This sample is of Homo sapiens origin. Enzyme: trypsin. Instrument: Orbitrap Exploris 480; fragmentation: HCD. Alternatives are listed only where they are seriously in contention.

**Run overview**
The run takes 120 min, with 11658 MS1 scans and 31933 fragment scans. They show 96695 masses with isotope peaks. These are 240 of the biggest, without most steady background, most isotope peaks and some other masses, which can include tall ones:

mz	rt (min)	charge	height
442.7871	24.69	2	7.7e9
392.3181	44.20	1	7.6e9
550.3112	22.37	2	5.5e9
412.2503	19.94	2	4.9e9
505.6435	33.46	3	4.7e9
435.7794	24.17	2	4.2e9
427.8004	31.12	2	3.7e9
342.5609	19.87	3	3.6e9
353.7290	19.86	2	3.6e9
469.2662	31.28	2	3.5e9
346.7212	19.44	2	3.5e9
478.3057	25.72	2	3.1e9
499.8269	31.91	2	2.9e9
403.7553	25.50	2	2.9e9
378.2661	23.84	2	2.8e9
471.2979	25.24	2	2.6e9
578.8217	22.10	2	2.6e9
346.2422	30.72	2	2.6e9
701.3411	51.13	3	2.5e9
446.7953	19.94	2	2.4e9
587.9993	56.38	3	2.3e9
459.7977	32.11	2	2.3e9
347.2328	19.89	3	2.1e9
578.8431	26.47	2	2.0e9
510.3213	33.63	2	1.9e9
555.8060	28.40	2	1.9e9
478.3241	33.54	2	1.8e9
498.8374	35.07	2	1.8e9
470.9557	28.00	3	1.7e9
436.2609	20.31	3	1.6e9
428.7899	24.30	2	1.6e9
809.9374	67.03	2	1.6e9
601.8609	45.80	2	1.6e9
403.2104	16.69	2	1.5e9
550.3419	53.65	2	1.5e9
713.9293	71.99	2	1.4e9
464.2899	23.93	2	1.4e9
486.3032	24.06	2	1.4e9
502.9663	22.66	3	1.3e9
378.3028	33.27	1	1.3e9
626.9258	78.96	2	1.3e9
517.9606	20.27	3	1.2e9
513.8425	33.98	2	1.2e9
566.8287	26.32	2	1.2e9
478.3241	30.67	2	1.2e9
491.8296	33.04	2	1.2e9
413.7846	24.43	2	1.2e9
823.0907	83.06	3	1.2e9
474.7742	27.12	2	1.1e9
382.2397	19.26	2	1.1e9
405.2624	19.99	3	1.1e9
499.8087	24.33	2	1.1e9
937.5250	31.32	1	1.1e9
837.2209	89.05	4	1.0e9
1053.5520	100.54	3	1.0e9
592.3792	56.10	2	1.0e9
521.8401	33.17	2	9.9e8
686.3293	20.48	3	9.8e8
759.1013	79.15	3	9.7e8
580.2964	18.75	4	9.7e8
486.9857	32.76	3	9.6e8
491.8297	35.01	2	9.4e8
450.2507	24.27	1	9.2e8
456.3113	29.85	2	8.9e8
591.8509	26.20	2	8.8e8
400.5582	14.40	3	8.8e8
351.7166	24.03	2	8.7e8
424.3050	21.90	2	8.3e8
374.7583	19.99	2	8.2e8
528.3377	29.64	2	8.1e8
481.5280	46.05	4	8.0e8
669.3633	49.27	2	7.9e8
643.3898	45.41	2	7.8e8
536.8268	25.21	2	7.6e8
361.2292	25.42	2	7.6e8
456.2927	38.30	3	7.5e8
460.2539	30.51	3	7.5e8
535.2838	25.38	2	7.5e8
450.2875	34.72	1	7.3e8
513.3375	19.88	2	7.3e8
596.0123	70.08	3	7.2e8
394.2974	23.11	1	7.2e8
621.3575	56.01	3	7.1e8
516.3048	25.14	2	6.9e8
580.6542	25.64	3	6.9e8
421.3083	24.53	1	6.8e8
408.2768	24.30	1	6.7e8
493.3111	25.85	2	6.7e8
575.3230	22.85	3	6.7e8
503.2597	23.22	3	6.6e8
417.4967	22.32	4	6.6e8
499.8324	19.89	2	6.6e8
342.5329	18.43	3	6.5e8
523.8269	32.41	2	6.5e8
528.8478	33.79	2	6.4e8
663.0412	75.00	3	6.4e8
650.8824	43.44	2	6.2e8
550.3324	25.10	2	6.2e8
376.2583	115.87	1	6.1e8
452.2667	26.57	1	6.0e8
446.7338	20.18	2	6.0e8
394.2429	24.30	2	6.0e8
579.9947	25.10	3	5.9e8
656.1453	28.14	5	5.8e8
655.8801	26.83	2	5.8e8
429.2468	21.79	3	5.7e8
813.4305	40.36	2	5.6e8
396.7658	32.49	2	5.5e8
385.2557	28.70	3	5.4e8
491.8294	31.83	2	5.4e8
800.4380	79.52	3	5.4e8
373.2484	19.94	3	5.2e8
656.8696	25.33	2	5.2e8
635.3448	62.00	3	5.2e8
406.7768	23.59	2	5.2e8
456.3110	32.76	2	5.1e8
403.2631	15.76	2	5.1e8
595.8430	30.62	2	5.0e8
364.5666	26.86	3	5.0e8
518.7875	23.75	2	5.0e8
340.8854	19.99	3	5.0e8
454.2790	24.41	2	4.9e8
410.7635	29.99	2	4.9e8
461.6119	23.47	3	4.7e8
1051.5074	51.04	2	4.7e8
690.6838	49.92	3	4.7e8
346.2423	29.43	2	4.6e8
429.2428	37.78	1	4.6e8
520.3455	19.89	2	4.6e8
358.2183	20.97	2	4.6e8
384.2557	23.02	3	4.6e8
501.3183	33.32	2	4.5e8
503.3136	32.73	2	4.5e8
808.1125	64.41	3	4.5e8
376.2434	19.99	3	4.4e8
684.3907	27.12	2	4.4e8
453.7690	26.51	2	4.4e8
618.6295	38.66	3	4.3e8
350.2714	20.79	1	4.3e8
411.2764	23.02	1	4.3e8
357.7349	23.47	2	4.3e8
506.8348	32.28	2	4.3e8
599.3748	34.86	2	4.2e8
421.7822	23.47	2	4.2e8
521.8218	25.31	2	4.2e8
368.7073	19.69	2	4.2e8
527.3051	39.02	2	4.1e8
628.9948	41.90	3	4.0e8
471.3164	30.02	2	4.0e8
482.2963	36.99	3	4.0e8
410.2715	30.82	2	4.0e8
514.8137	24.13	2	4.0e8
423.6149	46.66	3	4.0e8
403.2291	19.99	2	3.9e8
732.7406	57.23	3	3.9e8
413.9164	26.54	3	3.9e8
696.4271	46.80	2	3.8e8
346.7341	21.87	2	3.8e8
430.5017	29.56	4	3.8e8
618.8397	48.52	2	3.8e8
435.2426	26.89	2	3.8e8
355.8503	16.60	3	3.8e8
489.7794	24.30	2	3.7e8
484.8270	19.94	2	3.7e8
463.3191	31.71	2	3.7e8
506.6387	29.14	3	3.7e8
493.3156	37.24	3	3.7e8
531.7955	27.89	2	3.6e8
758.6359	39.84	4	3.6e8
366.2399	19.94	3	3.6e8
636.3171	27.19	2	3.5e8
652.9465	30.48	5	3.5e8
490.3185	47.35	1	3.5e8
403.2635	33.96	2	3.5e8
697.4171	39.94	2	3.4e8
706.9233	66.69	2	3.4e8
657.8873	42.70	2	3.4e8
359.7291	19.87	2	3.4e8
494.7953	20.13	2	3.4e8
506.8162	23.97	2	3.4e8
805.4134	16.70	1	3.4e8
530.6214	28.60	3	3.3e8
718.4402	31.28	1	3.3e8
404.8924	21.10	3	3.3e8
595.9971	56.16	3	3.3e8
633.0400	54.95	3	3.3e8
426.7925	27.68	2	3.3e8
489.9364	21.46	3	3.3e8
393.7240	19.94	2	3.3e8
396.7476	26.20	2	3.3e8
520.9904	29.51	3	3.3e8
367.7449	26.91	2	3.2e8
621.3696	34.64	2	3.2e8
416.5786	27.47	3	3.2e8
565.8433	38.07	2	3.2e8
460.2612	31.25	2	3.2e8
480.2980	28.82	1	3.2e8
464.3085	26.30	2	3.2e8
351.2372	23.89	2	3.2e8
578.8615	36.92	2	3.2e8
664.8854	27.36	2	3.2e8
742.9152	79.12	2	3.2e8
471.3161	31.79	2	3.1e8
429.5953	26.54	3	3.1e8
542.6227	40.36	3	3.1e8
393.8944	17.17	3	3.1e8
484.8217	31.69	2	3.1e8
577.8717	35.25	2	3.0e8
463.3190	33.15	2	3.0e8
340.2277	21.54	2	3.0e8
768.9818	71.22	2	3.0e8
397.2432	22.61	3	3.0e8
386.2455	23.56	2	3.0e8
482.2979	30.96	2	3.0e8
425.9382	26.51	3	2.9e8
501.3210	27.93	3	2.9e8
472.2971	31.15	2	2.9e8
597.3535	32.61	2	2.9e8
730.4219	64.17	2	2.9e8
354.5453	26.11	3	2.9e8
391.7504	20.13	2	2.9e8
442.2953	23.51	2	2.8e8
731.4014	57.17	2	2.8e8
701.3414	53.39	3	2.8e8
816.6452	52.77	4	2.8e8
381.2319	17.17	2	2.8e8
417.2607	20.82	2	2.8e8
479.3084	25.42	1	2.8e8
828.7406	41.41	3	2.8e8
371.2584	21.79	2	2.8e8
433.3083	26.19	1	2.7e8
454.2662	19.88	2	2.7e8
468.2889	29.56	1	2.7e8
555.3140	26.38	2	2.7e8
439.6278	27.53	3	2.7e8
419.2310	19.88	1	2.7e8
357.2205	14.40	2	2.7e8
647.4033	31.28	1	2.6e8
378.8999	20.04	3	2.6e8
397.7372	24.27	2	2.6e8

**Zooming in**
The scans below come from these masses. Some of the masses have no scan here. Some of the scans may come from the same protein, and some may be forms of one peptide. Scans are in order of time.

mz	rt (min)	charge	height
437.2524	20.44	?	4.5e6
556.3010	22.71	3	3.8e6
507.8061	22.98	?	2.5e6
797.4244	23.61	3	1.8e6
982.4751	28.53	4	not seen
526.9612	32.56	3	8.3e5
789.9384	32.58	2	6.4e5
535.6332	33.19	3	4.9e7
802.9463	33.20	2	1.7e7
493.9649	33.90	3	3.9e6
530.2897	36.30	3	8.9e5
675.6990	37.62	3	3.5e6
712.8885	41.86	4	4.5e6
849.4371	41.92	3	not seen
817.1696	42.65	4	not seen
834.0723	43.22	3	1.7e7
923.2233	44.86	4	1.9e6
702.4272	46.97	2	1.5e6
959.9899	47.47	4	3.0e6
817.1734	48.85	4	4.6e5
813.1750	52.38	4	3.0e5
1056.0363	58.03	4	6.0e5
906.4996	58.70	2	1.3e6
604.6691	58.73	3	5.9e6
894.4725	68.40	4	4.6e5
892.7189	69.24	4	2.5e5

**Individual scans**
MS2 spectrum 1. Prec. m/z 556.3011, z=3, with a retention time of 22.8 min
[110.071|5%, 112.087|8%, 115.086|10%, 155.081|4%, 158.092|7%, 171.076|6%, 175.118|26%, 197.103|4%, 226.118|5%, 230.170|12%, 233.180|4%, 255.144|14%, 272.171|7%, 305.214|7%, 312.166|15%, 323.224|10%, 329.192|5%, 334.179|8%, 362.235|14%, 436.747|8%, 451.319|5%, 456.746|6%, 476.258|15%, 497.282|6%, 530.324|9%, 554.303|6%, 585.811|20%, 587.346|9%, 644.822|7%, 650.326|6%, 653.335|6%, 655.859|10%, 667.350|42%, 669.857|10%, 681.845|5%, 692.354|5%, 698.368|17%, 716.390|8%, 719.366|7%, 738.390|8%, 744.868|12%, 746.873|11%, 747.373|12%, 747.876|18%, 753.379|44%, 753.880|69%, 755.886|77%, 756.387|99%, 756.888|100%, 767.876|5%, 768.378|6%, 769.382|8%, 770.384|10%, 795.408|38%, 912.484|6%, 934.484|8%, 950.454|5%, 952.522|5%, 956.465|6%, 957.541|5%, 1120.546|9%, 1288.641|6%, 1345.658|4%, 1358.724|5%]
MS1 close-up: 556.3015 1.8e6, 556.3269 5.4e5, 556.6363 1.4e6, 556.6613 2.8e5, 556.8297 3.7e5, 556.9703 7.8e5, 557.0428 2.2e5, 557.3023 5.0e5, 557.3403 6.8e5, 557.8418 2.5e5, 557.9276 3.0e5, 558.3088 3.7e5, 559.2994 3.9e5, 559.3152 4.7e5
Peak assignments: 175.118 [y1], 272.171 [y2], 329.192 [y3], 497.282 [y5], 554.303 [y6], 667.350 [y7], 334.179 [y7++], 738.390 [y8], 795.408 [y9], 476.258 [y10++], 653.335 [y14++], 362.235 [b1], 530.324 [b3], 587.346 [b4], 716.390 [b5], 436.747 [b6++], 585.811 [b10++], 669.857 [b12++], 698.368 [b13++], 158.092 [y1-NH3], 255.144 [y2-NH3], 312.166 [y3-NH3], 650.326 [y7-NH3], 934.484 [y10-NH3], 1120.546 [y12-NH3], 1288.641 [y14-NH3], 644.822 [y14-NH3++], 912.484 [b7-NH3], 456.746 [b7-NH3++], 226.118 [int PAG], 112.087 [imm. R-NH3], 305.214 [tag ion]
Best candidate: (+304.21)-GPAGERGAP(+15.99)GPAGPR
Assignment confidence: very likely, 90%
Protein: Collagen alpha-1(III) chain (COL3A1, P02461)

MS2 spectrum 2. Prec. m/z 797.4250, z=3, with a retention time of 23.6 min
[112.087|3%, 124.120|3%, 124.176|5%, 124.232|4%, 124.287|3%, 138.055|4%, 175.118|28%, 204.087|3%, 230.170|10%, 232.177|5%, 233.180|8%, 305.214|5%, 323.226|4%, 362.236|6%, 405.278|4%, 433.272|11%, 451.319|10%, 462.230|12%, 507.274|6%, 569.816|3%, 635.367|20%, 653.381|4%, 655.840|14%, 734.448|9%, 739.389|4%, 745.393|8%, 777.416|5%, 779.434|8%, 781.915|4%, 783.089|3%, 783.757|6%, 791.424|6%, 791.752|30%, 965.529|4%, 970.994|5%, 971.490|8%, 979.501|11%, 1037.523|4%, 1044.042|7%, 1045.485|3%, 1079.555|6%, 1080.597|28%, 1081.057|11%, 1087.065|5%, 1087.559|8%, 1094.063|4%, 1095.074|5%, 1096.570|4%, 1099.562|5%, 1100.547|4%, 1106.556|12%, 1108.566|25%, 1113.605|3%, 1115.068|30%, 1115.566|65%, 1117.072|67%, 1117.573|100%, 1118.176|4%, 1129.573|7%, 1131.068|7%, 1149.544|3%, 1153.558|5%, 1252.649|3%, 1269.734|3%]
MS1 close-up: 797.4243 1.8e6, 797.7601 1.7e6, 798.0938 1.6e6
Peak assignments: 175.118 [y1], 462.230 [y4], 1080.597 [y7], 1252.649 [y9], 781.915 [y12++], 979.501 [y16++], 362.236 [b1], 433.272 [b2], 569.816 [b9++], 655.840 [b11++], 1044.042 [b16++], 1108.566 [b17++], 970.994 [y16-NH3++], 1099.562 [b17-H2O++], 405.278 [a2], 791.424 [p-H2O+++], 791.752 [p-NH3+++], 112.087 [imm. R-NH3], 305.214 [tag ion], 971.490 [y16-NH3++ isotope]
Best candidate: (+304.21)-GAP(+15.99)GPQGPRGDK(+304.21)GETGER
Assignment confidence: long shot, 35%
Protein: Collagen alpha-1(III) chain (COL3A1, P02461), if the peptide is right

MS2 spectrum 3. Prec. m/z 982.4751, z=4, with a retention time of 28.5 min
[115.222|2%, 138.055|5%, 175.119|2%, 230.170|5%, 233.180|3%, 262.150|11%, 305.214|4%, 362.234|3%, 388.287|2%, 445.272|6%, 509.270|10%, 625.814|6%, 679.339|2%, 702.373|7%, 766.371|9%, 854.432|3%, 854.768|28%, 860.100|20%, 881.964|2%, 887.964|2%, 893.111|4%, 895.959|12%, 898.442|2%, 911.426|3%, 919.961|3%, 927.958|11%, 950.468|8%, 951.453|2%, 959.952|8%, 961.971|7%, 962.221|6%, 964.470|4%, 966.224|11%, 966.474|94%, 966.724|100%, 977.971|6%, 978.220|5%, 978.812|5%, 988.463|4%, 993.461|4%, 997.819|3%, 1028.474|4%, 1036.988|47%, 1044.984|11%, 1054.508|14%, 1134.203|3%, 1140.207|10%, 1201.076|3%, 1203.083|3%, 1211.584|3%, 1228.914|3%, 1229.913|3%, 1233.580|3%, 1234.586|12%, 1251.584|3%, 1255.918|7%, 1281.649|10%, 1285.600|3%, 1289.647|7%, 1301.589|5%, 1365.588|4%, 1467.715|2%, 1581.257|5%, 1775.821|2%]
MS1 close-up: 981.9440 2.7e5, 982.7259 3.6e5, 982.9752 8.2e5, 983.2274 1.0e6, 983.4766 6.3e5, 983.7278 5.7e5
Peak assignments: 175.119 [y1], 950.468 [y10], 625.814 [y13++], 911.426 [y19++], 959.952 [y20++], 988.463 [y21++], 1044.984 [y22++], 1289.647 [y24++], 860.100 [y24+++], 898.442 [y25+++], 1467.715 [y28++], 978.812 [y28+++], 997.819 [y29+++], 1581.257 [y31++], 1054.508 [y31+++], 1140.207 [y34+++], 362.234 [b1], 509.270 [b2], 679.339 [b4], 766.371 [b5], 993.461 [b8], 919.961 [b14++], 1251.584 [b35+++], 445.272 [b2-CH4SO], 702.373 [b5-CH4SO], 1285.600 [b12-CH4SO], 966.474 [p-CH4SO++++], 977.971 [p-H2O++++], 978.220 [p-NH3++++], 305.214 [tag ion], 966.724 [p-CH4SO++++ isotope]
Best candidate: (+304.21)-GM(+15.99)P(+15.99)GSP(+15.99)GGPGSDGK(+304.21)P(+15.99)GPP(+15.99)GSQGESGRP(+15.99)GPP(+15.99)GPSGPR
Assignment confidence: long shot, 20%
Other candidates: (+304.21)-GM(+15.99)P(+15.99)GSP(+15.99)GGP(+15.99)GSDGK(+304.21)PGPP(+15.99)GSQGESGRP(+15.99)GP(+15.99)PGPSGPR (long shot, 15%)
Protein: Collagen alpha-1(III) chain (COL3A1, P02461), if the peptide is right

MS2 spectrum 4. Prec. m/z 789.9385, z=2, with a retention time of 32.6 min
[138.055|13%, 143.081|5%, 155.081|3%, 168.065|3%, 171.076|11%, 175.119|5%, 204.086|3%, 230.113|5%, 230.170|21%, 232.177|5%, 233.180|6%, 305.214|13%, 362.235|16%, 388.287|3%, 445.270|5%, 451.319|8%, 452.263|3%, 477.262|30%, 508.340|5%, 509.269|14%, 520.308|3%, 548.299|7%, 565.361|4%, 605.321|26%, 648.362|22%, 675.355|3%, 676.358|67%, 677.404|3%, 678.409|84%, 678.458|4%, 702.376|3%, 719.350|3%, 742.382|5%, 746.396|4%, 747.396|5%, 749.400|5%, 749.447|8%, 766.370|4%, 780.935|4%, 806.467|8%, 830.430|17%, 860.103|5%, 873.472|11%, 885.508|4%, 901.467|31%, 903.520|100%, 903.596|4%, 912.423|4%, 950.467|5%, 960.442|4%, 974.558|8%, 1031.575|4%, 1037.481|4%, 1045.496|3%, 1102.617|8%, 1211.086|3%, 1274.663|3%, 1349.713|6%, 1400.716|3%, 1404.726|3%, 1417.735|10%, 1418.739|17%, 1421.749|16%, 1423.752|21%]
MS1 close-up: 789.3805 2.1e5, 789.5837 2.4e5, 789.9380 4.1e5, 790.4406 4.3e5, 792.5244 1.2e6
Peak assignments: 451.319 [y1], 508.340 [y2], 565.361 [y3], 678.409 [y4], 749.447 [y5], 806.467 [y6], 903.520 [y7], 452.263 [y7++], 974.558 [y8], 1031.575 [y9], 1102.617 [y10], 362.235 [b1], 477.262 [b2], 548.299 [b3], 605.321 [b4], 676.358 [b5], 830.430 [b7], 901.467 [b8], 520.308 [a3], 648.362 [a5], 873.472 [a8], 780.935 [p-H2O++], 143.081 [int P(+15.99)G-CO], 155.081 [int PG], 171.076 [int P(+15.99)G], 305.214 [tag ion]
Best candidate: (+304.21)-GDAGAPGAP(+15.99)GGK(+304.21)
Assignment confidence: very likely, 90%
Protein: Collagen alpha-1(III) chain (COL3A1, P02461)

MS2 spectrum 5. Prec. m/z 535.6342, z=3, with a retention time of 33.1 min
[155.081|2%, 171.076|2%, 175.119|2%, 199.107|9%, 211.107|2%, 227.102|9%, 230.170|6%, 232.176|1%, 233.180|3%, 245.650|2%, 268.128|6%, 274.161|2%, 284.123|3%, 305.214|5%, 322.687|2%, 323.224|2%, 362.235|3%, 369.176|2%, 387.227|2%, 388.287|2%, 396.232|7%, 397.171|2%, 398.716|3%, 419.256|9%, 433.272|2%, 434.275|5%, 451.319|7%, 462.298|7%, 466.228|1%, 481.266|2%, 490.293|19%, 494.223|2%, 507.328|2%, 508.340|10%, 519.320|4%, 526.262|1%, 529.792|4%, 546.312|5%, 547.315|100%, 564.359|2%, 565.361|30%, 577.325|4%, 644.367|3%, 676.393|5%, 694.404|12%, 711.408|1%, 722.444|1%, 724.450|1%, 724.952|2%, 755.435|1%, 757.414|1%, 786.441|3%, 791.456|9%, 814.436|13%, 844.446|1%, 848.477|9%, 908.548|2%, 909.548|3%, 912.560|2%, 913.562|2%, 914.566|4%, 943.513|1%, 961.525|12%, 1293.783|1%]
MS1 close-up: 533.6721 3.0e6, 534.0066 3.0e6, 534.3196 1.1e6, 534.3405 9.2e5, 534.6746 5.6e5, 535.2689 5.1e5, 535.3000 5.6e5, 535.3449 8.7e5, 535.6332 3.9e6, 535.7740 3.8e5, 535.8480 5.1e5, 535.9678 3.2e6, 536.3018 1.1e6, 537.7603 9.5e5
Peak assignments: 451.319 [y1], 508.340 [y2], 565.361 [y3], 694.404 [y4], 791.456 [y5], 396.232 [y5++], 848.477 [y6], 961.525 [y7], 481.266 [y7++], 529.792 [y8++], 362.235 [b1], 419.256 [b2], 490.293 [b3], 547.315 [b4], 644.367 [b5], 757.414 [b6], 814.436 [b7], 676.393 [y4-H2O], 387.227 [y5-H2O++], 943.513 [y7-H2O], 462.298 [a3], 519.320 [a4], 786.441 [a7], 155.081 [int GP], 171.076 [int P(+15.99)G], 199.107 [int PE-CO], 211.107 [int PP(+15.99)], 227.102 [int PE], 268.128 [int GPP(+15.99)], 284.123 [int GPE], 397.171 [int P(+15.99)GPE], 494.223 [int PP(+15.99)GPE], 305.214 [tag ion]
Best candidate: (+304.21)-GGAGPP(+15.99)GPEGGK(+304.21)
Assignment confidence: very likely, 90%
Protein: Collagen alpha-1(III) chain (COL3A1, P02461)

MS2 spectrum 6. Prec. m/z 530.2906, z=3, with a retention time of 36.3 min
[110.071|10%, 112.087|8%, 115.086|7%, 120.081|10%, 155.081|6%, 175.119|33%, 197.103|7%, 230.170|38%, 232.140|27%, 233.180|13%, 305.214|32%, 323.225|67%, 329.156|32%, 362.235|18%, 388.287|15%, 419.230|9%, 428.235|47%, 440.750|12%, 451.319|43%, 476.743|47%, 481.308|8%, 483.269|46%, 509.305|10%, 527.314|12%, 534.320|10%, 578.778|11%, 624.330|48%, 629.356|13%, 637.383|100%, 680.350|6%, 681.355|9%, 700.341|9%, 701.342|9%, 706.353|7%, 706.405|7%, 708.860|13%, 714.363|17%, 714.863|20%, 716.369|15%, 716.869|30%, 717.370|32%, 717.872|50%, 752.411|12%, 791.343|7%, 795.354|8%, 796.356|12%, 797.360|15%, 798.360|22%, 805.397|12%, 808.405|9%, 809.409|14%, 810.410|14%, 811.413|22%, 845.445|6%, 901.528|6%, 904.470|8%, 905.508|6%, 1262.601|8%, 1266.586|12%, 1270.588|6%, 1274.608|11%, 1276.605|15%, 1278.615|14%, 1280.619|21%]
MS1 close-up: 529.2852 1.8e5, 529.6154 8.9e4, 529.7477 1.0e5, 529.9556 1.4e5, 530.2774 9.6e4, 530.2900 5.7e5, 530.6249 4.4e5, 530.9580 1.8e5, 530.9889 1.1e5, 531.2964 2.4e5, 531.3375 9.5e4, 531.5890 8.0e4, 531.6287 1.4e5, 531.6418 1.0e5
Peak assignments: 451.319 [y1], 637.383 [y3], 752.411 [y4], 483.269 [y6++], 362.235 [b1], 509.305 [b2], 624.330 [b3], 681.355 [b4], 419.230 [b5++], 476.743 [b6++], 481.308 [a2], 329.156 [int DGR], 112.087 [imm. R-NH3], 120.081 [imm. F], 305.214 [tag ion]
Best candidate: (+304.21)-GFDGRN(+0.98)GEK(+304.21)
Assignment confidence: near certain, 99%
Protein: Collagen alpha-1(III) chain (COL3A1, P02461)

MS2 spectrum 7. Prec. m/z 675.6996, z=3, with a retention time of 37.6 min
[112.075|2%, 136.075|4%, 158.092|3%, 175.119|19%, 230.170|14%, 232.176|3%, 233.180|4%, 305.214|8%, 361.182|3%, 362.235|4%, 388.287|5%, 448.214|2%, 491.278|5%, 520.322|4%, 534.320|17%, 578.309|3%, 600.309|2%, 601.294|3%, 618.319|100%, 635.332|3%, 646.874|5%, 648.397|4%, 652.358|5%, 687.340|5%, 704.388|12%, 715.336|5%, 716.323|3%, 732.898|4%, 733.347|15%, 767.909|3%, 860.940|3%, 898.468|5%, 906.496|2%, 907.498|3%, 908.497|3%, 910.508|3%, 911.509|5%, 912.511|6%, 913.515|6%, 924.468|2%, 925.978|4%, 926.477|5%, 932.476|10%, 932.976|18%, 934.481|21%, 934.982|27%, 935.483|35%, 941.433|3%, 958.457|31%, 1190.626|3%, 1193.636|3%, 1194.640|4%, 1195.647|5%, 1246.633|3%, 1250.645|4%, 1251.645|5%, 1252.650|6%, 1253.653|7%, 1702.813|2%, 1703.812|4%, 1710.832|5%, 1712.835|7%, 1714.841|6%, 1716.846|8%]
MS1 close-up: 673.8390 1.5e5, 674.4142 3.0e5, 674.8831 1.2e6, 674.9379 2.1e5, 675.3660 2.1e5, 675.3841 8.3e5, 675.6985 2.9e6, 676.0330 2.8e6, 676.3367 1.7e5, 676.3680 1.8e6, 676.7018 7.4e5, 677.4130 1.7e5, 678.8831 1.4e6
Peak assignments: 175.119 [y1], 361.182 [y3], 448.214 [y4], 618.319 [y6], 733.347 [y7], 958.457 [y10], 767.909 [y13++], 362.235 [b1], 491.278 [b2], 578.309 [b3], 635.332 [b4], 534.320 [b5++], 646.874 [b8++], 704.388 [b9++], 732.898 [b10++], 158.092 [y1-NH3], 600.309 [y6-H2O], 601.294 [y6-NH3], 715.336 [y7-H2O], 716.323 [y7-NH3], 941.433 [y10-NH3], 305.214 [tag ion]
Best candidate: (+304.21)-GESGK(+304.21)PGAN(+0.98)GLSGER
Assignment confidence: near certain, 99%
Protein: Collagen alpha-1(III) chain (COL3A1, P02461)

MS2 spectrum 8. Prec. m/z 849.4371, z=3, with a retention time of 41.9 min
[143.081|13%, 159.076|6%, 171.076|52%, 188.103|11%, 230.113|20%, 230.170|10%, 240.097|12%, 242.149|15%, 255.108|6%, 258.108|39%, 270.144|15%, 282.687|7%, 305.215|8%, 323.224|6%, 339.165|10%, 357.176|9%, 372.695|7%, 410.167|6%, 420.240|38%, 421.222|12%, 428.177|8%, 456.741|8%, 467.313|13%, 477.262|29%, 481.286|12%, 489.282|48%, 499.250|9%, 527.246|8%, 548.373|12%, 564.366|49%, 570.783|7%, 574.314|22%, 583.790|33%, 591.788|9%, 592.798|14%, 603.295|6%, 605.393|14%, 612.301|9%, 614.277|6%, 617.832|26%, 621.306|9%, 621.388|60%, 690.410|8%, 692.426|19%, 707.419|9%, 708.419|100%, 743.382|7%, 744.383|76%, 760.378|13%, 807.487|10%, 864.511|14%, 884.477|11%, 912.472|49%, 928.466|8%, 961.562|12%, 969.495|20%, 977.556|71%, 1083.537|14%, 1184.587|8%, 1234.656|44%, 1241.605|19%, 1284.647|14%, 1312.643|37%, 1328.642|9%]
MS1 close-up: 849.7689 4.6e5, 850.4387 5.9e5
Peak assignments: 564.366 [y2], 282.687 [y2++], 621.388 [y3], 708.419 [y4], 807.487 [y5], 864.511 [y6], 977.556 [y7], 489.282 [y7++], 1234.656 [y10], 617.832 [y10++], 420.240 [b1], 477.262 [b2], 574.314 [b3], 744.383 [b5], 912.472 [b7], 969.495 [b8], 1083.537 [b9], 1184.587 [b10], 1241.605 [b11], 1312.643 [b12], 690.410 [y4-H2O], 884.477 [a7], 1284.647 [a12], 143.081 [int P(+15.99)G-CO], 159.076 [int TG], 171.076 [int P(+15.99)G], 230.113 [int TGA], 240.097 [int P(+15.99)GS-H2O], 258.108 [int P(+15.99)GS], 270.144 [int P(+15.99)GV], 339.165 [int P(+15.99)GPA], 357.176 [int SP(+15.99)GV], 428.177 [int P(+15.99)GSP(+15.99)G], 527.246 [int P(+15.99)GSP(+15.99)GV], 305.215 [tag ion]
Best candidate: (+304.21)-DGPP(+15.99)GPAGNTGAP(+15.99)GSP(+15.99)GVSGP(+15.99)K(+304.21)
Assignment confidence: likely, 75%
Protein: Collagen alpha-1(III) chain (COL3A1, P02461), if the peptide is right

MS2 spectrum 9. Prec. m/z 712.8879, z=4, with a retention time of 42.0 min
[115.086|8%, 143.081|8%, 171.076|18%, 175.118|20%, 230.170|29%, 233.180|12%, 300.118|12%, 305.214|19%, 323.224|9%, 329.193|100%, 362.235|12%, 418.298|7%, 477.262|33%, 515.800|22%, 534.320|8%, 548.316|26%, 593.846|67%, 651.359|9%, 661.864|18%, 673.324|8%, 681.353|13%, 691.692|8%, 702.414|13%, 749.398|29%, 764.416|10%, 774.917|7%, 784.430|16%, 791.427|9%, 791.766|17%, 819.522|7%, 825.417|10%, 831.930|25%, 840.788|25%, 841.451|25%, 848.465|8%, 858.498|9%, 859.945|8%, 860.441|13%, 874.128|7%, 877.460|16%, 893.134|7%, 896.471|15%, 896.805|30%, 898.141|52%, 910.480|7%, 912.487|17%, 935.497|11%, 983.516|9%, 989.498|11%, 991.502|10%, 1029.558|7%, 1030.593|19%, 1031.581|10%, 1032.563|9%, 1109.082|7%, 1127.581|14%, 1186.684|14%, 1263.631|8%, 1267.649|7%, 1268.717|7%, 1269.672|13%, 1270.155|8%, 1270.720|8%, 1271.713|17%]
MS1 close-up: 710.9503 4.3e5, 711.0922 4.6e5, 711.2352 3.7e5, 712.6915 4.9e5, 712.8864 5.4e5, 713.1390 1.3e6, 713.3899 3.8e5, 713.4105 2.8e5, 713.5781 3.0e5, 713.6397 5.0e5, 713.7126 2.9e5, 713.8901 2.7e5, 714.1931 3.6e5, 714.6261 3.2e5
Peak assignments: 175.118 [y1], 329.193 [y3], 1030.593 [y7], 515.800 [y7++], 1186.684 [y9], 593.846 [y9++], 651.359 [y10++], 877.460 [y16++], 791.427 [y19+++], 362.235 [b1], 477.262 [b2], 548.316 [b5++], 661.864 [b8++], 831.930 [b12++], 860.441 [b13++], 840.788 [b18+++], 143.081 [int P(+15.99)G-CO], 171.076 [int P(+15.99)G], 300.118 [int GEP(+15.99)], 305.214 [tag ion], 791.766 [y19+++ isotope]
Best candidate: (+304.21)-GDK(+304.21)GEP(+15.99)GGPGADGVPGK(+304.21)DGPR
Assignment confidence: likely, 65%
Other candidates: (+304.21)-GDK(+304.21)GEPGGP(+15.99)GADGVPGK(+304.21)DGPR (long shot, 5%)
Protein: Collagen alpha-1(III) chain (COL3A1, P02461), if the peptide is right

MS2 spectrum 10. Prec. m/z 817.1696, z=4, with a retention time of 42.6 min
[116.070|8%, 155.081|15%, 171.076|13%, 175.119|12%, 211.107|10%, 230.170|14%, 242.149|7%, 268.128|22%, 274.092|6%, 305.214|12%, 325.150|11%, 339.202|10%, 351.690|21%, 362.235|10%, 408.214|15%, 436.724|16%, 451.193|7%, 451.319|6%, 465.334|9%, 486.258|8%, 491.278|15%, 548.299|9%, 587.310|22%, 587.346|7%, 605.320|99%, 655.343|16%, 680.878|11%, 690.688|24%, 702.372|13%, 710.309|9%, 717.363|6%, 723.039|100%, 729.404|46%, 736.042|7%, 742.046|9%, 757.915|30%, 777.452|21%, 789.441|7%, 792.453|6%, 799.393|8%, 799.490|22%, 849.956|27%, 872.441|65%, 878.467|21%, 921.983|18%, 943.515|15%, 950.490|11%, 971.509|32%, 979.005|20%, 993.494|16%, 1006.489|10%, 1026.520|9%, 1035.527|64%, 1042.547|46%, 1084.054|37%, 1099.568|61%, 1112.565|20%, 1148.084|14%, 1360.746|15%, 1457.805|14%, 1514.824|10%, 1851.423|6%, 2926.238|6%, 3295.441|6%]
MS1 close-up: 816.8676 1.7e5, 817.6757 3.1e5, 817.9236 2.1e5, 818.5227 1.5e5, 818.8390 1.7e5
Peak assignments: 175.119 [y1], 1360.746 [y10], 680.878 [y10++], 1457.805 [y11], 729.404 [y11++], 1514.824 [y12], 757.915 [y12++], 849.956 [y14++], 878.467 [y15++], 921.983 [y16++], 950.490 [y17++], 979.005 [y18++], 1035.527 [y19++], 690.688 [y19+++], 1084.054 [y20++], 723.039 [y20+++], 1112.565 [y21++], 742.046 [y21+++], 1148.084 [y22++], 362.235 [b1], 491.278 [b2], 548.299 [b3], 605.320 [b4], 702.372 [b5], 872.441 [b7], 971.509 [b8], 1042.547 [b9], 1099.568 [b10], 1026.520 [y19-H2O++], 587.310 [b4-H2O], 943.515 [a8], 155.081 [int GP], 171.076 [int P(+15.99)G], 211.107 [int PP(+15.99)], 268.128 [int GPP(+15.99)], 325.150 [int GGPP(+15.99)], 305.214 [tag ion]
Best candidate: (+304.21)-GEGGPP(+15.99)GVAGPP(+15.99)GGSGP(+15.99)AGPP(+15.99)GP(+15.99)QGVK(+304.21)GER
Assignment confidence: likely, 75%
Protein: Collagen alpha-1(III) chain (COL3A1, P02461), if the peptide is right

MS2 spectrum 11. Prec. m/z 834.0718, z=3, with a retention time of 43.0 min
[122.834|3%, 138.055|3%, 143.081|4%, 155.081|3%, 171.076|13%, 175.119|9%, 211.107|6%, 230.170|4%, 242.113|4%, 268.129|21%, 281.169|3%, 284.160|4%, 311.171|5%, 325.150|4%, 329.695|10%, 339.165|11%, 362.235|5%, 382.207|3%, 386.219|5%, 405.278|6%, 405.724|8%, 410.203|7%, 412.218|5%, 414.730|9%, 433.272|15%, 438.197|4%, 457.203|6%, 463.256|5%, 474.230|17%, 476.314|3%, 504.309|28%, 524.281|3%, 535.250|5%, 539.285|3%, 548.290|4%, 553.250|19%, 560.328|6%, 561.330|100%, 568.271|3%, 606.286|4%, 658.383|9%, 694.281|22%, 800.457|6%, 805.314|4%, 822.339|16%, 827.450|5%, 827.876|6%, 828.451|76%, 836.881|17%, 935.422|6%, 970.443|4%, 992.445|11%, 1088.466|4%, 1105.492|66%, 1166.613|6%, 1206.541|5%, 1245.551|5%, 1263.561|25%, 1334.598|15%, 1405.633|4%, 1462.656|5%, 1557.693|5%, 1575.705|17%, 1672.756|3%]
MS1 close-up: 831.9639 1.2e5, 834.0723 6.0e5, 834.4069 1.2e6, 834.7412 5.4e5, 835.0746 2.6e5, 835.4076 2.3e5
Peak assignments: none
Best candidate: no confident match

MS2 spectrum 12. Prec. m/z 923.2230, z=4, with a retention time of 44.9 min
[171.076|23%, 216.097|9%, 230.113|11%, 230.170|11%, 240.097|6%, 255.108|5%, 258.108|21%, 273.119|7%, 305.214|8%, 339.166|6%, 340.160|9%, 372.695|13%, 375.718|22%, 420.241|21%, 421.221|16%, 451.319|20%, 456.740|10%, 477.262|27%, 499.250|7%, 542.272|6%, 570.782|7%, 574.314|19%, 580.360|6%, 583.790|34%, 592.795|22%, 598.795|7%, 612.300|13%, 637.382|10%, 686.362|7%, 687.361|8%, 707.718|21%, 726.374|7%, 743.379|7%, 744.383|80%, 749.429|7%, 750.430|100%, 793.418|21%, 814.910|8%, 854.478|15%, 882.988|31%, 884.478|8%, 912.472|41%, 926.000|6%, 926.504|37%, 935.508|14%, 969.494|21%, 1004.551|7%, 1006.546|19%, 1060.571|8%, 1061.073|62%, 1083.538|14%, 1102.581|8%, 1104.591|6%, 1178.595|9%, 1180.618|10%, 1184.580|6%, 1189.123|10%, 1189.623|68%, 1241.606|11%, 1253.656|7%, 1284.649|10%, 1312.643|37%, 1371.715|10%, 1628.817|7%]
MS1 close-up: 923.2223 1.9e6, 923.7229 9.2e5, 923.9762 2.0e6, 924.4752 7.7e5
Peak assignments: 451.319 [y1], 580.360 [y2], 637.382 [y3], 750.430 [y4], 375.718 [y4++], 935.508 [y6], 1006.546 [y7], 1178.595 [y9], 854.478 [y11++], 882.988 [y12++], 926.504 [y13++], 1004.551 [y15++], 1061.073 [y16++], 707.718 [y16+++], 1104.591 [y17++], 1189.623 [y19++], 793.418 [y19+++], 1253.656 [y21++], 420.241 [b1], 477.262 [b2], 574.314 [b3], 687.361 [b4], 744.383 [b5], 912.472 [b7], 969.494 [b8], 1083.538 [b9], 1184.580 [b10], 1241.606 [b11], 1312.643 [b12], 1180.618 [y19-H2O++], 726.374 [b5-H2O], 884.478 [a7], 1284.649 [a12], 171.076 [int P(+15.99)G], 216.097 [int NT], 230.113 [int TGA], 240.097 [int P(+15.99)GS-H2O], 255.108 [int GNT-H2O], 258.108 [int P(+15.99)GS], 273.119 [int GNT], 339.166 [int P(+15.99)GPA], 340.160 [int PAGN], 305.214 [tag ion]
Best candidate: (+304.21)-DGPP(+15.99)GPAGNTGAP(+15.99)GSP(+15.99)GVSGPK(+304.21)GDAGQP(+15.99)GEK(+304.21)
Assignment confidence: likely, 75%
Protein: Collagen alpha-1(III) chain (COL3A1, P02461), if the peptide is right

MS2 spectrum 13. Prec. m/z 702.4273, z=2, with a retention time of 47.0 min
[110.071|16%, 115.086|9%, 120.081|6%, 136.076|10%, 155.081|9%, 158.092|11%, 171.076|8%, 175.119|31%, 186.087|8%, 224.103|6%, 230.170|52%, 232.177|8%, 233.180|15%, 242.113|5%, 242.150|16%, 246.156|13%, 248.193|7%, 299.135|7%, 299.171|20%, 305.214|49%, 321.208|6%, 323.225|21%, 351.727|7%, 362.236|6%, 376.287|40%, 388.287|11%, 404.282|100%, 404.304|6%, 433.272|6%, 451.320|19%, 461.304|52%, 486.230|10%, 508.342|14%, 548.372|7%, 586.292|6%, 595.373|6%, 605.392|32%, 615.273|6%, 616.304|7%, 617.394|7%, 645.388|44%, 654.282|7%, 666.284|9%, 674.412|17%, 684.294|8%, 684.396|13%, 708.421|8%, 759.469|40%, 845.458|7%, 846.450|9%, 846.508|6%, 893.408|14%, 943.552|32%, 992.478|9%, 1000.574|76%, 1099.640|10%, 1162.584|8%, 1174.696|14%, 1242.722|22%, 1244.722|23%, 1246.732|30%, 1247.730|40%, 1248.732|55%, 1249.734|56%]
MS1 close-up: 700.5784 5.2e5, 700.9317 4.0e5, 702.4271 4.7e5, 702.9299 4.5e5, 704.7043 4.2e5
Peak assignments: 451.320 [y1], 508.342 [y2], 605.392 [y3], 351.727 [y4++], 759.469 [y5], 943.552 [y7], 1000.574 [y8], 404.282 [b1], 461.304 [b2], 645.388 [b4], 684.396 [b5-H2O], 376.287 [a1], 617.394 [a4], 224.103 [int GPS-H2O], 242.113 [int GPS], 299.135 [int GPSG], 305.214 [tag ion]
Best candidate: (+304.21)-VGPSGPPGK(+304.21)
Assignment confidence: near certain, 99%
Protein: Collagen alpha-1(III) chain (COL3A1, P02461)

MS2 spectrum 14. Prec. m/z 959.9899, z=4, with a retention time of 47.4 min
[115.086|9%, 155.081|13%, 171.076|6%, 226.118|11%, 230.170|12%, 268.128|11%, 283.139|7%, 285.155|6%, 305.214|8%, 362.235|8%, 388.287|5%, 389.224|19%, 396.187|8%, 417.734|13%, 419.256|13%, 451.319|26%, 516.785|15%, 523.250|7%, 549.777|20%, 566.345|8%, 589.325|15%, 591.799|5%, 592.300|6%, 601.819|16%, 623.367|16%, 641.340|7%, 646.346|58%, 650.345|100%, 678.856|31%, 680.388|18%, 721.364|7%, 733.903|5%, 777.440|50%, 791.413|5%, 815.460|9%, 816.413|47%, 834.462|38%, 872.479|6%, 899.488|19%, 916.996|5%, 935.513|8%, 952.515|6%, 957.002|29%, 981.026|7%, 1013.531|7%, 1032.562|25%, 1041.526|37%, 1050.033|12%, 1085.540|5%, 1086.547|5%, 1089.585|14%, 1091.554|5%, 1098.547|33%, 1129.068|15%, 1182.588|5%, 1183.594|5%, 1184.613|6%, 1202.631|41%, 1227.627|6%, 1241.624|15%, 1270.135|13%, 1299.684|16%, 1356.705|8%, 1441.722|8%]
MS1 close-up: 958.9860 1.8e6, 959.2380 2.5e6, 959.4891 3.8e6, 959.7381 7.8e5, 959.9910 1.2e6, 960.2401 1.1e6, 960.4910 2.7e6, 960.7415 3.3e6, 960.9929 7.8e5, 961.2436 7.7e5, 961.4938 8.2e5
Peak assignments: 451.319 [y1], 566.345 [y2], 623.367 [y3], 680.388 [y4], 777.440 [y5], 389.224 [y5++], 834.462 [y6], 417.734 [y6++], 935.513 [y7], 1032.562 [y8], 516.785 [y8++], 1089.585 [y9], 1202.631 [y10], 601.819 [y10++], 1299.684 [y11], 650.345 [y11++], 1356.705 [y12], 678.856 [y12++], 791.413 [y14++], 362.235 [b1], 419.256 [b2], 589.325 [b4], 646.346 [b5], 816.413 [b7], 1041.526 [b9], 1098.547 [b10], 899.488 [b14++], 1184.613 [y10-H2O], 641.340 [y11-H2O++], 1091.554 [b18-NH3++], 1013.531 [a9], 155.081 [int GP], 171.076 [int GP(+15.99)], 226.118 [int PQ], 268.128 [int P(+15.99)GP], 283.139 [int GPQ], 396.187 [int P(+15.99)GPQ], 523.250 [int PP(+15.99)GPTG], 305.214 [tag ion]
Best candidate: (+304.21)-GGP(+15.99)GGP(+15.99)GPQGPP(+15.99)GK(+304.21)NGETGPQGPP(+15.99)GPTGPGGDK(+304.21)
Assignment confidence: likely, 70%
Protein: Collagen alpha-1(III) chain (COL3A1, P02461), if the peptide is right

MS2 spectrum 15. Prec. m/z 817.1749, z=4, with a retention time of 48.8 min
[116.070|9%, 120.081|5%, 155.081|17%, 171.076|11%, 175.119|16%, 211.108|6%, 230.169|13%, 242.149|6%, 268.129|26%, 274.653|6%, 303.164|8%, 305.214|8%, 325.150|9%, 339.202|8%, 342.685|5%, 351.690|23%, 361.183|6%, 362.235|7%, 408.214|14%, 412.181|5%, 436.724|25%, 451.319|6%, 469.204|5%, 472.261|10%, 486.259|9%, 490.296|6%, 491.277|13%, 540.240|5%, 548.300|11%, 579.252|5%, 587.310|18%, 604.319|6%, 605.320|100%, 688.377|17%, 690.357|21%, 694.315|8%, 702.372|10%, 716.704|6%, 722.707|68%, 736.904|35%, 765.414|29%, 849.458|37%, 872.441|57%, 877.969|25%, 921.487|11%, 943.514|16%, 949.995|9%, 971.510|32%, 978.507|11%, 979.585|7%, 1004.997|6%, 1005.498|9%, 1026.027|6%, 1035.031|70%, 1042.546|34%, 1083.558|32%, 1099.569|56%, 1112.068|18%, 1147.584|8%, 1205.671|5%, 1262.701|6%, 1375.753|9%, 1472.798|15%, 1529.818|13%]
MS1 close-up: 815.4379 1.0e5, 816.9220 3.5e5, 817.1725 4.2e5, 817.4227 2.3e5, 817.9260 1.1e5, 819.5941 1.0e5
Peak assignments: none
Best candidate: unassigned

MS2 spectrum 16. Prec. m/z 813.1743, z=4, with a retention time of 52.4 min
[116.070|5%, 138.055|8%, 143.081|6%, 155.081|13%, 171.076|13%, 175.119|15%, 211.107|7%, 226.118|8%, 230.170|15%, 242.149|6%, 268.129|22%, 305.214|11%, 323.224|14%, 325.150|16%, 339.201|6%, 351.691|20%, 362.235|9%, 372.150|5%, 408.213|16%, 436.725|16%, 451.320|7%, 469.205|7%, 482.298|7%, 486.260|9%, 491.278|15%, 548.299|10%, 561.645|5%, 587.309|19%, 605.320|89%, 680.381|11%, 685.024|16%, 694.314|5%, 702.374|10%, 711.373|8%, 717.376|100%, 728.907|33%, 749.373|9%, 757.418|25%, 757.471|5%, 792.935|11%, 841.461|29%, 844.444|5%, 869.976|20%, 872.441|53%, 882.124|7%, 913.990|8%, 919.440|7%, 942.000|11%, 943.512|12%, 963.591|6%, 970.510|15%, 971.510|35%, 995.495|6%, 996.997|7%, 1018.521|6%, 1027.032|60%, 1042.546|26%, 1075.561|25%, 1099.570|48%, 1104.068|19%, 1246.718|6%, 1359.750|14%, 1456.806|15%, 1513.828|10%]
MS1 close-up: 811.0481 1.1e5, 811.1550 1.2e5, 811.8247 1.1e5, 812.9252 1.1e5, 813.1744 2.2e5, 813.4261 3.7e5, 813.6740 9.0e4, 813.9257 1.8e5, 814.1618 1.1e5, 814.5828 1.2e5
Peak assignments: 175.119 [y1], 561.645 [y14+++], 913.990 [y16++], 362.235 [b1], 491.278 [b2], 548.299 [b3], 605.320 [b4], 702.374 [b5], 872.441 [b7], 971.510 [b8], 1042.546 [b9], 1099.570 [b10], 1018.521 [y19-H2O++], 587.309 [b4-H2O], 844.444 [a7], 943.512 [a8], 226.118 [int AGP], 268.129 [int GPP(+15.99)], 325.150 [int GGPP(+15.99)], 372.150 [int P(+15.99)GGSG], 469.205 [int PP(+15.99)GGSG], 305.214 [tag ion]
Best candidate: (+304.21)-GEGGPP(+15.99)GVAGPP(+15.99)GGSGPAGP(+15.99)P(+15.99)GPQGVK(+304.21)GER
Assignment confidence: long shot, 10%
Other candidates: (+304.21)-GEGGPP(+15.99)GVAGPP(+15.99)GGSGPAGPP(+15.99)GP(+15.99)QGVK(+304.21)GER (long shot, 10%); (+304.21)-GEGGPP(+15.99)GVAGPP(+15.99)GGSGP(+15.99)AGPP(+15.99)GPQGVK(+304.21)GER (long shot, 10%)
Protein: Collagen alpha-1(III) chain (COL3A1, P02461), if the peptide is right

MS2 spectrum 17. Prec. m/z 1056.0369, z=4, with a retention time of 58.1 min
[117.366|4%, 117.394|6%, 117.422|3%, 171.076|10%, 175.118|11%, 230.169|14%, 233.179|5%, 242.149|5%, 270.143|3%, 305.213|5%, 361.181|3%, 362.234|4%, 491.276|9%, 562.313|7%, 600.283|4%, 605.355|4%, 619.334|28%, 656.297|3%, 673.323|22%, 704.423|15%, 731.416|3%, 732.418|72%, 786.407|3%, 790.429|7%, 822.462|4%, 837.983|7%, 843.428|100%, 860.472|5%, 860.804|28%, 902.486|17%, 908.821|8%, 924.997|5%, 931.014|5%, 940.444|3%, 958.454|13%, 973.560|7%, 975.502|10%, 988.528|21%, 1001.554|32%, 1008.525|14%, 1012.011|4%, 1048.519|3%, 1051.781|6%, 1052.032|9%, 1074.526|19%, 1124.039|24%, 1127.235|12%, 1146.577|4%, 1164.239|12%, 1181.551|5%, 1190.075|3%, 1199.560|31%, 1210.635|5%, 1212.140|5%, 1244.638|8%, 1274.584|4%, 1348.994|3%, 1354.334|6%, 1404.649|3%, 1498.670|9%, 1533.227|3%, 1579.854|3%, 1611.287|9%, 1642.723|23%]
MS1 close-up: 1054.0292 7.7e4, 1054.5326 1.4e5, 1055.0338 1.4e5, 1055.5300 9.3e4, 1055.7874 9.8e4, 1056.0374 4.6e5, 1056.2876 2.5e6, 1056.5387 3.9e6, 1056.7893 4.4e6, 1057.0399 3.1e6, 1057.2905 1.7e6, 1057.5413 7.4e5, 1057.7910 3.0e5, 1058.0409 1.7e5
Peak assignments: 175.118 [y1], 361.181 [y3], 673.323 [y7], 786.407 [y8], 843.428 [y9], 362.234 [b1], 491.276 [b2], 562.313 [b3], 619.334 [b4], 732.418 [b5], 902.486 [b7], 1001.554 [b8], 837.983 [b12++], 931.014 [b14++], 988.528 [b15++], 822.462 [b17+++], 860.804 [b18+++], 908.821 [b20+++], 1008.525 [b23+++], 656.297 [y7-NH3], 940.444 [y10-NH3], 1181.551 [y13-NH3], 704.423 [a5], 973.560 [a8], 1051.781 [p-NH3++++], 171.076 [int P(+15.99)G], 242.149 [int AGI], 270.143 [int P(+15.99)GV], 605.355 [int DGK(+304.21)], 860.472 [int P(+15.99)GAK(+304.21)GE], 305.213 [tag ion], 1052.032 [p-NH3++++ isotope]
Best candidate: (+304.21)-GEAGIP(+15.99)GVP(+15.99)GAK(+304.21)GEDGK(+304.21)DGSP(+15.99)GEP(+15.99)GANGLP(+15.99)GAAGER
Assignment confidence: likely, 75%
Protein: Collagen alpha-1(III) chain (COL3A1, P02461), if the peptide is right

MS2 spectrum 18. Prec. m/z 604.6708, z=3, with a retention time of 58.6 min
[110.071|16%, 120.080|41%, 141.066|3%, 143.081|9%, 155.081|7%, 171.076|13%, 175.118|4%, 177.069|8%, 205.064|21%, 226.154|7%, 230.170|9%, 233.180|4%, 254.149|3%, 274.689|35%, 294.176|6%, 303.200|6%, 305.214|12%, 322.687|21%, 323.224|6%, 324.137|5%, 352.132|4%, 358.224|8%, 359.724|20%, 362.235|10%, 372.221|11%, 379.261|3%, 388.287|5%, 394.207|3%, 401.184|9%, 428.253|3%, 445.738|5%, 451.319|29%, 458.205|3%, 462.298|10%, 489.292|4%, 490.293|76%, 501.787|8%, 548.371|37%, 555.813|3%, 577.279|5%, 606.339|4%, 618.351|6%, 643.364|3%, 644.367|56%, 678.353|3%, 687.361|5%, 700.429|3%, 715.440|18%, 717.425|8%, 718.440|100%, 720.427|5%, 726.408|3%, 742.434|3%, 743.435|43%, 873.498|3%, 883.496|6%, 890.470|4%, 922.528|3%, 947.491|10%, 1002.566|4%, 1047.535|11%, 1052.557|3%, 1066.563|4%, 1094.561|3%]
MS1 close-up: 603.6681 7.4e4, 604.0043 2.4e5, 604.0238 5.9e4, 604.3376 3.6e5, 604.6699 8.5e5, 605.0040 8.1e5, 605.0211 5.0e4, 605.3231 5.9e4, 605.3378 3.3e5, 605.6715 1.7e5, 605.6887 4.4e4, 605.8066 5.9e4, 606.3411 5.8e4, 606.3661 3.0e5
Peak assignments: 451.319 [y1], 548.371 [y2], 274.689 [y2++], 303.200 [y3++], 718.440 [y4], 359.724 [y4++], 922.528 [y6], 362.235 [b1], 490.293 [b2], 644.367 [b4], 743.435 [b5], 890.470 [b6], 947.491 [b7], 1094.561 [b8], 700.429 [y4-H2O], 726.408 [b5-NH3], 883.496 [b7-CH4SO], 462.298 [a2], 715.440 [a5], 1066.563 [a8], 143.081 [int P(+15.99)G-CO], 155.081 [int PG], 171.076 [int P(+15.99)G], 177.069 [int M(+15.99)G-CO], 205.064 [int M(+15.99)G], 254.149 [int PGV], 352.132 [int M(+15.99)GF], 401.184 [int PGVM(+15.99)], 458.205 [int PGVM(+15.99)G], 120.080 [imm. F], 305.214 [tag ion]
Best candidate: (+304.21)-GQPGVM(+15.99)GFP(+15.99)GPK(+304.21)
Assignment confidence: very likely, 90%
Protein: Collagen alpha-1(III) chain (COL3A1, P02461) (or a close relative)

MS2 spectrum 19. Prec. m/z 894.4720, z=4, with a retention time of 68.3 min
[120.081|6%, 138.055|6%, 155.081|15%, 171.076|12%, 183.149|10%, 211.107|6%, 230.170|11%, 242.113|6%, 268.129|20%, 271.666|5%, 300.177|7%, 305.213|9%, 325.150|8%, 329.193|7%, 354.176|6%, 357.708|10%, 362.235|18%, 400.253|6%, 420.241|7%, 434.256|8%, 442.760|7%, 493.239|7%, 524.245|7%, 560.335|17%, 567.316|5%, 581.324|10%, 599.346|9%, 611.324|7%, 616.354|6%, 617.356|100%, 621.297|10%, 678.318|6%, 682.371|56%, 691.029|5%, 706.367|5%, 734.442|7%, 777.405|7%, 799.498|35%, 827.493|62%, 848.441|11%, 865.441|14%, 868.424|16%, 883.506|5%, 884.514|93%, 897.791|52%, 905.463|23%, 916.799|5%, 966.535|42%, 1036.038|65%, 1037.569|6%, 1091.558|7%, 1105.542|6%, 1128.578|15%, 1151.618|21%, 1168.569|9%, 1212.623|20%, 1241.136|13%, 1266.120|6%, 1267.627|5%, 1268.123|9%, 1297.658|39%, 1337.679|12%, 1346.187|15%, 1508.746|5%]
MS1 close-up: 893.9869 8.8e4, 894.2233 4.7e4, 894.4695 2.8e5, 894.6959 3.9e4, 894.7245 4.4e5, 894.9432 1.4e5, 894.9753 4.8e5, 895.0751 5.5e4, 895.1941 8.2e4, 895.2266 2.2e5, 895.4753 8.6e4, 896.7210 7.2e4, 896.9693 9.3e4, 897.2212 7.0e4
Peak assignments: none
Best candidate: unidentified

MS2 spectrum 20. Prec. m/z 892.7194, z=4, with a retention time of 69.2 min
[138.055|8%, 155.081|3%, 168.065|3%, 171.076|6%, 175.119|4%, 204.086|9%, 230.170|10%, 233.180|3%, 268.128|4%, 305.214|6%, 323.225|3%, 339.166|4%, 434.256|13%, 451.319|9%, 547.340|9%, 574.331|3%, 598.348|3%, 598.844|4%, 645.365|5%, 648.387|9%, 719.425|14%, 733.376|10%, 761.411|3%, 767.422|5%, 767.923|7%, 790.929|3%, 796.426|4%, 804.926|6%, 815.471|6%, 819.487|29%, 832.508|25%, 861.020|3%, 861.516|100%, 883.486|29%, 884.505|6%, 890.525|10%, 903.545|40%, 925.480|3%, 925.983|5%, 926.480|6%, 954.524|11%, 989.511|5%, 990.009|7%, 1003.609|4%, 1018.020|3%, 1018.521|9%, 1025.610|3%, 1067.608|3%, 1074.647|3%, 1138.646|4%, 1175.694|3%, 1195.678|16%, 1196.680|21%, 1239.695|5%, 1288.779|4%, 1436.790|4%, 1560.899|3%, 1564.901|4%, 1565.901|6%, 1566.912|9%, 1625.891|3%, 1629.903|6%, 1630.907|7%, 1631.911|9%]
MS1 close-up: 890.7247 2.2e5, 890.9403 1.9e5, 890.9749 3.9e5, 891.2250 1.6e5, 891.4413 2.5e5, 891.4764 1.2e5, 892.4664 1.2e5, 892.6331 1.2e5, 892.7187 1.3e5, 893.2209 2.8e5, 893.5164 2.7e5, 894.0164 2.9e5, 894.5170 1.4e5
Peak assignments: 175.119 [y1], 574.331 [y6], 645.365 [y7], 815.471 [y9], 1025.610 [y11], 1195.678 [y13], 598.348 [y13++], 1436.790 [y16], 767.422 [y17++], 733.376 [b5], 761.411 [b10++], 804.926 [b11++], 925.480 [b14++], 989.511 [b15++], 1018.020 [b16++], 305.214 [tag ion], 598.844 [y13++ isotope], 767.923 [y17++ isotope], 925.983 [b14++ isotope], 926.480 [b14++ 2nd isotope], 990.009 [b15++ isotope], 1196.680 [y13 isotope]
Best candidate: (+304.21)-GDAGQP(+15.99)GEK(+304.21)GSP(+15.99)GAQGPP(+15.99)GAP(+15.99)GPLGIAGITGAR
Assignment confidence: long shot, 35%
Protein: Collagen alpha-1(III) chain (COL3A1, P02461), if the peptide is right

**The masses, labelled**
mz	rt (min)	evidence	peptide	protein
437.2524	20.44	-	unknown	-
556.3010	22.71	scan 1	(+304.21)-GPAGERGAP(+15.99)GPAGPR	COL3A1
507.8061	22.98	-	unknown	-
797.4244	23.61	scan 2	(+304.21)-GAP(+15.99)GPQGPRGDK(+304.21)GETGER (only a guess)	COL3A1, if the peptide is right
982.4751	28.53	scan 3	(+304.21)-GM(+15.99)P(+15.99)GSP(+15.99)GGPGSDGK(+304.21)P(+15.99)GPP(+15.99)GSQGESGRP(+15.99)GPP(+15.99)GPSGPR (only a guess)	COL3A1, if the peptide is right
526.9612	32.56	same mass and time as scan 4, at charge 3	(+304.21)-GDAGAPGAP(+15.99)GGK(+304.21)	COL3A1
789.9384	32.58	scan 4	(+304.21)-GDAGAPGAP(+15.99)GGK(+304.21)	COL3A1
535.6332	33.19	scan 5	(+304.21)-GGAGPP(+15.99)GPEGGK(+304.21)	COL3A1
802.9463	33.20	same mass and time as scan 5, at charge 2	(+304.21)-GGAGPP(+15.99)GPEGGK(+304.21)	COL3A1
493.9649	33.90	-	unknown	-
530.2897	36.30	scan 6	(+304.21)-GFDGRN(+0.98)GEK(+304.21)	COL3A1
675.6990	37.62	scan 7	(+304.21)-GESGK(+304.21)PGAN(+0.98)GLSGER	COL3A1
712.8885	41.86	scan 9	(+304.21)-GDK(+304.21)GEP(+15.99)GGPGADGVPGK(+304.21)DGPR (uncertain)	COL3A1, if the peptide is right
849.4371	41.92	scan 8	(+304.21)-DGPP(+15.99)GPAGNTGAP(+15.99)GSP(+15.99)GVSGP(+15.99)K(+304.21) (uncertain)	COL3A1, if the peptide is right
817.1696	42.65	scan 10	(+304.21)-GEGGPP(+15.99)GVAGPP(+15.99)GGSGP(+15.99)AGPP(+15.99)GP(+15.99)QGVK(+304.21)GER (uncertain)	COL3A1, if the peptide is right
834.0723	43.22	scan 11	unknown	-
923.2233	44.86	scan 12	(+304.21)-DGPP(+15.99)GPAGNTGAP(+15.99)GSP(+15.99)GVSGPK(+304.21)GDAGQP(+15.99)GEK(+304.21) (uncertain)	COL3A1, if the peptide is right
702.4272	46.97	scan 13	(+304.21)-VGPSGPPGK(+304.21)	COL3A1
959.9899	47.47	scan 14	(+304.21)-GGP(+15.99)GGP(+15.99)GPQGPP(+15.99)GK(+304.21)NGETGPQGPP(+15.99)GPTGPGGDK(+304.21) (uncertain)	COL3A1, if the peptide is right
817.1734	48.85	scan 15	unknown	-
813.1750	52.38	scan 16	(+304.21)-GEGGPP(+15.99)GVAGPP(+15.99)GGSGPAGP(+15.99)P(+15.99)GPQGVK(+304.21)GER (only a guess)	COL3A1, if the peptide is right
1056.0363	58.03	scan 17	(+304.21)-GEAGIP(+15.99)GVP(+15.99)GAK(+304.21)GEDGK(+304.21)DGSP(+15.99)GEP(+15.99)GANGLP(+15.99)GAAGER (uncertain)	COL3A1, if the peptide is right
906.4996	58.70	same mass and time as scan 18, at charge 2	(+304.21)-GQPGVM(+15.99)GFP(+15.99)GPK(+304.21)	COL3A1 (or a close relative)
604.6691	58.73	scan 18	(+304.21)-GQPGVM(+15.99)GFP(+15.99)GPK(+304.21)	COL3A1 (or a close relative)
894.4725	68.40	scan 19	unknown	-
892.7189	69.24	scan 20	(+304.21)-GDAGQP(+15.99)GEK(+304.21)GSP(+15.99)GAQGPP(+15.99)GAP(+15.99)GPLGIAGITGAR (only a guess)	COL3A1, if the peptide is right

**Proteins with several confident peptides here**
- Scans 1, 4, 5, 6, 7, 13 and 18: 7 peptides of Collagen alpha-1(III) chain (COL3A1, P02461). These scans cover residues 267-275, 504-518, 573-584, 663-674, 696-707, 978-992 and 1142-1150 of its 1466 residues. 1 of the peptides could also come from a close relative. Scans 2, 3, 8, 9, 10, 12, 14, 16, 17 and 20 may belong here too.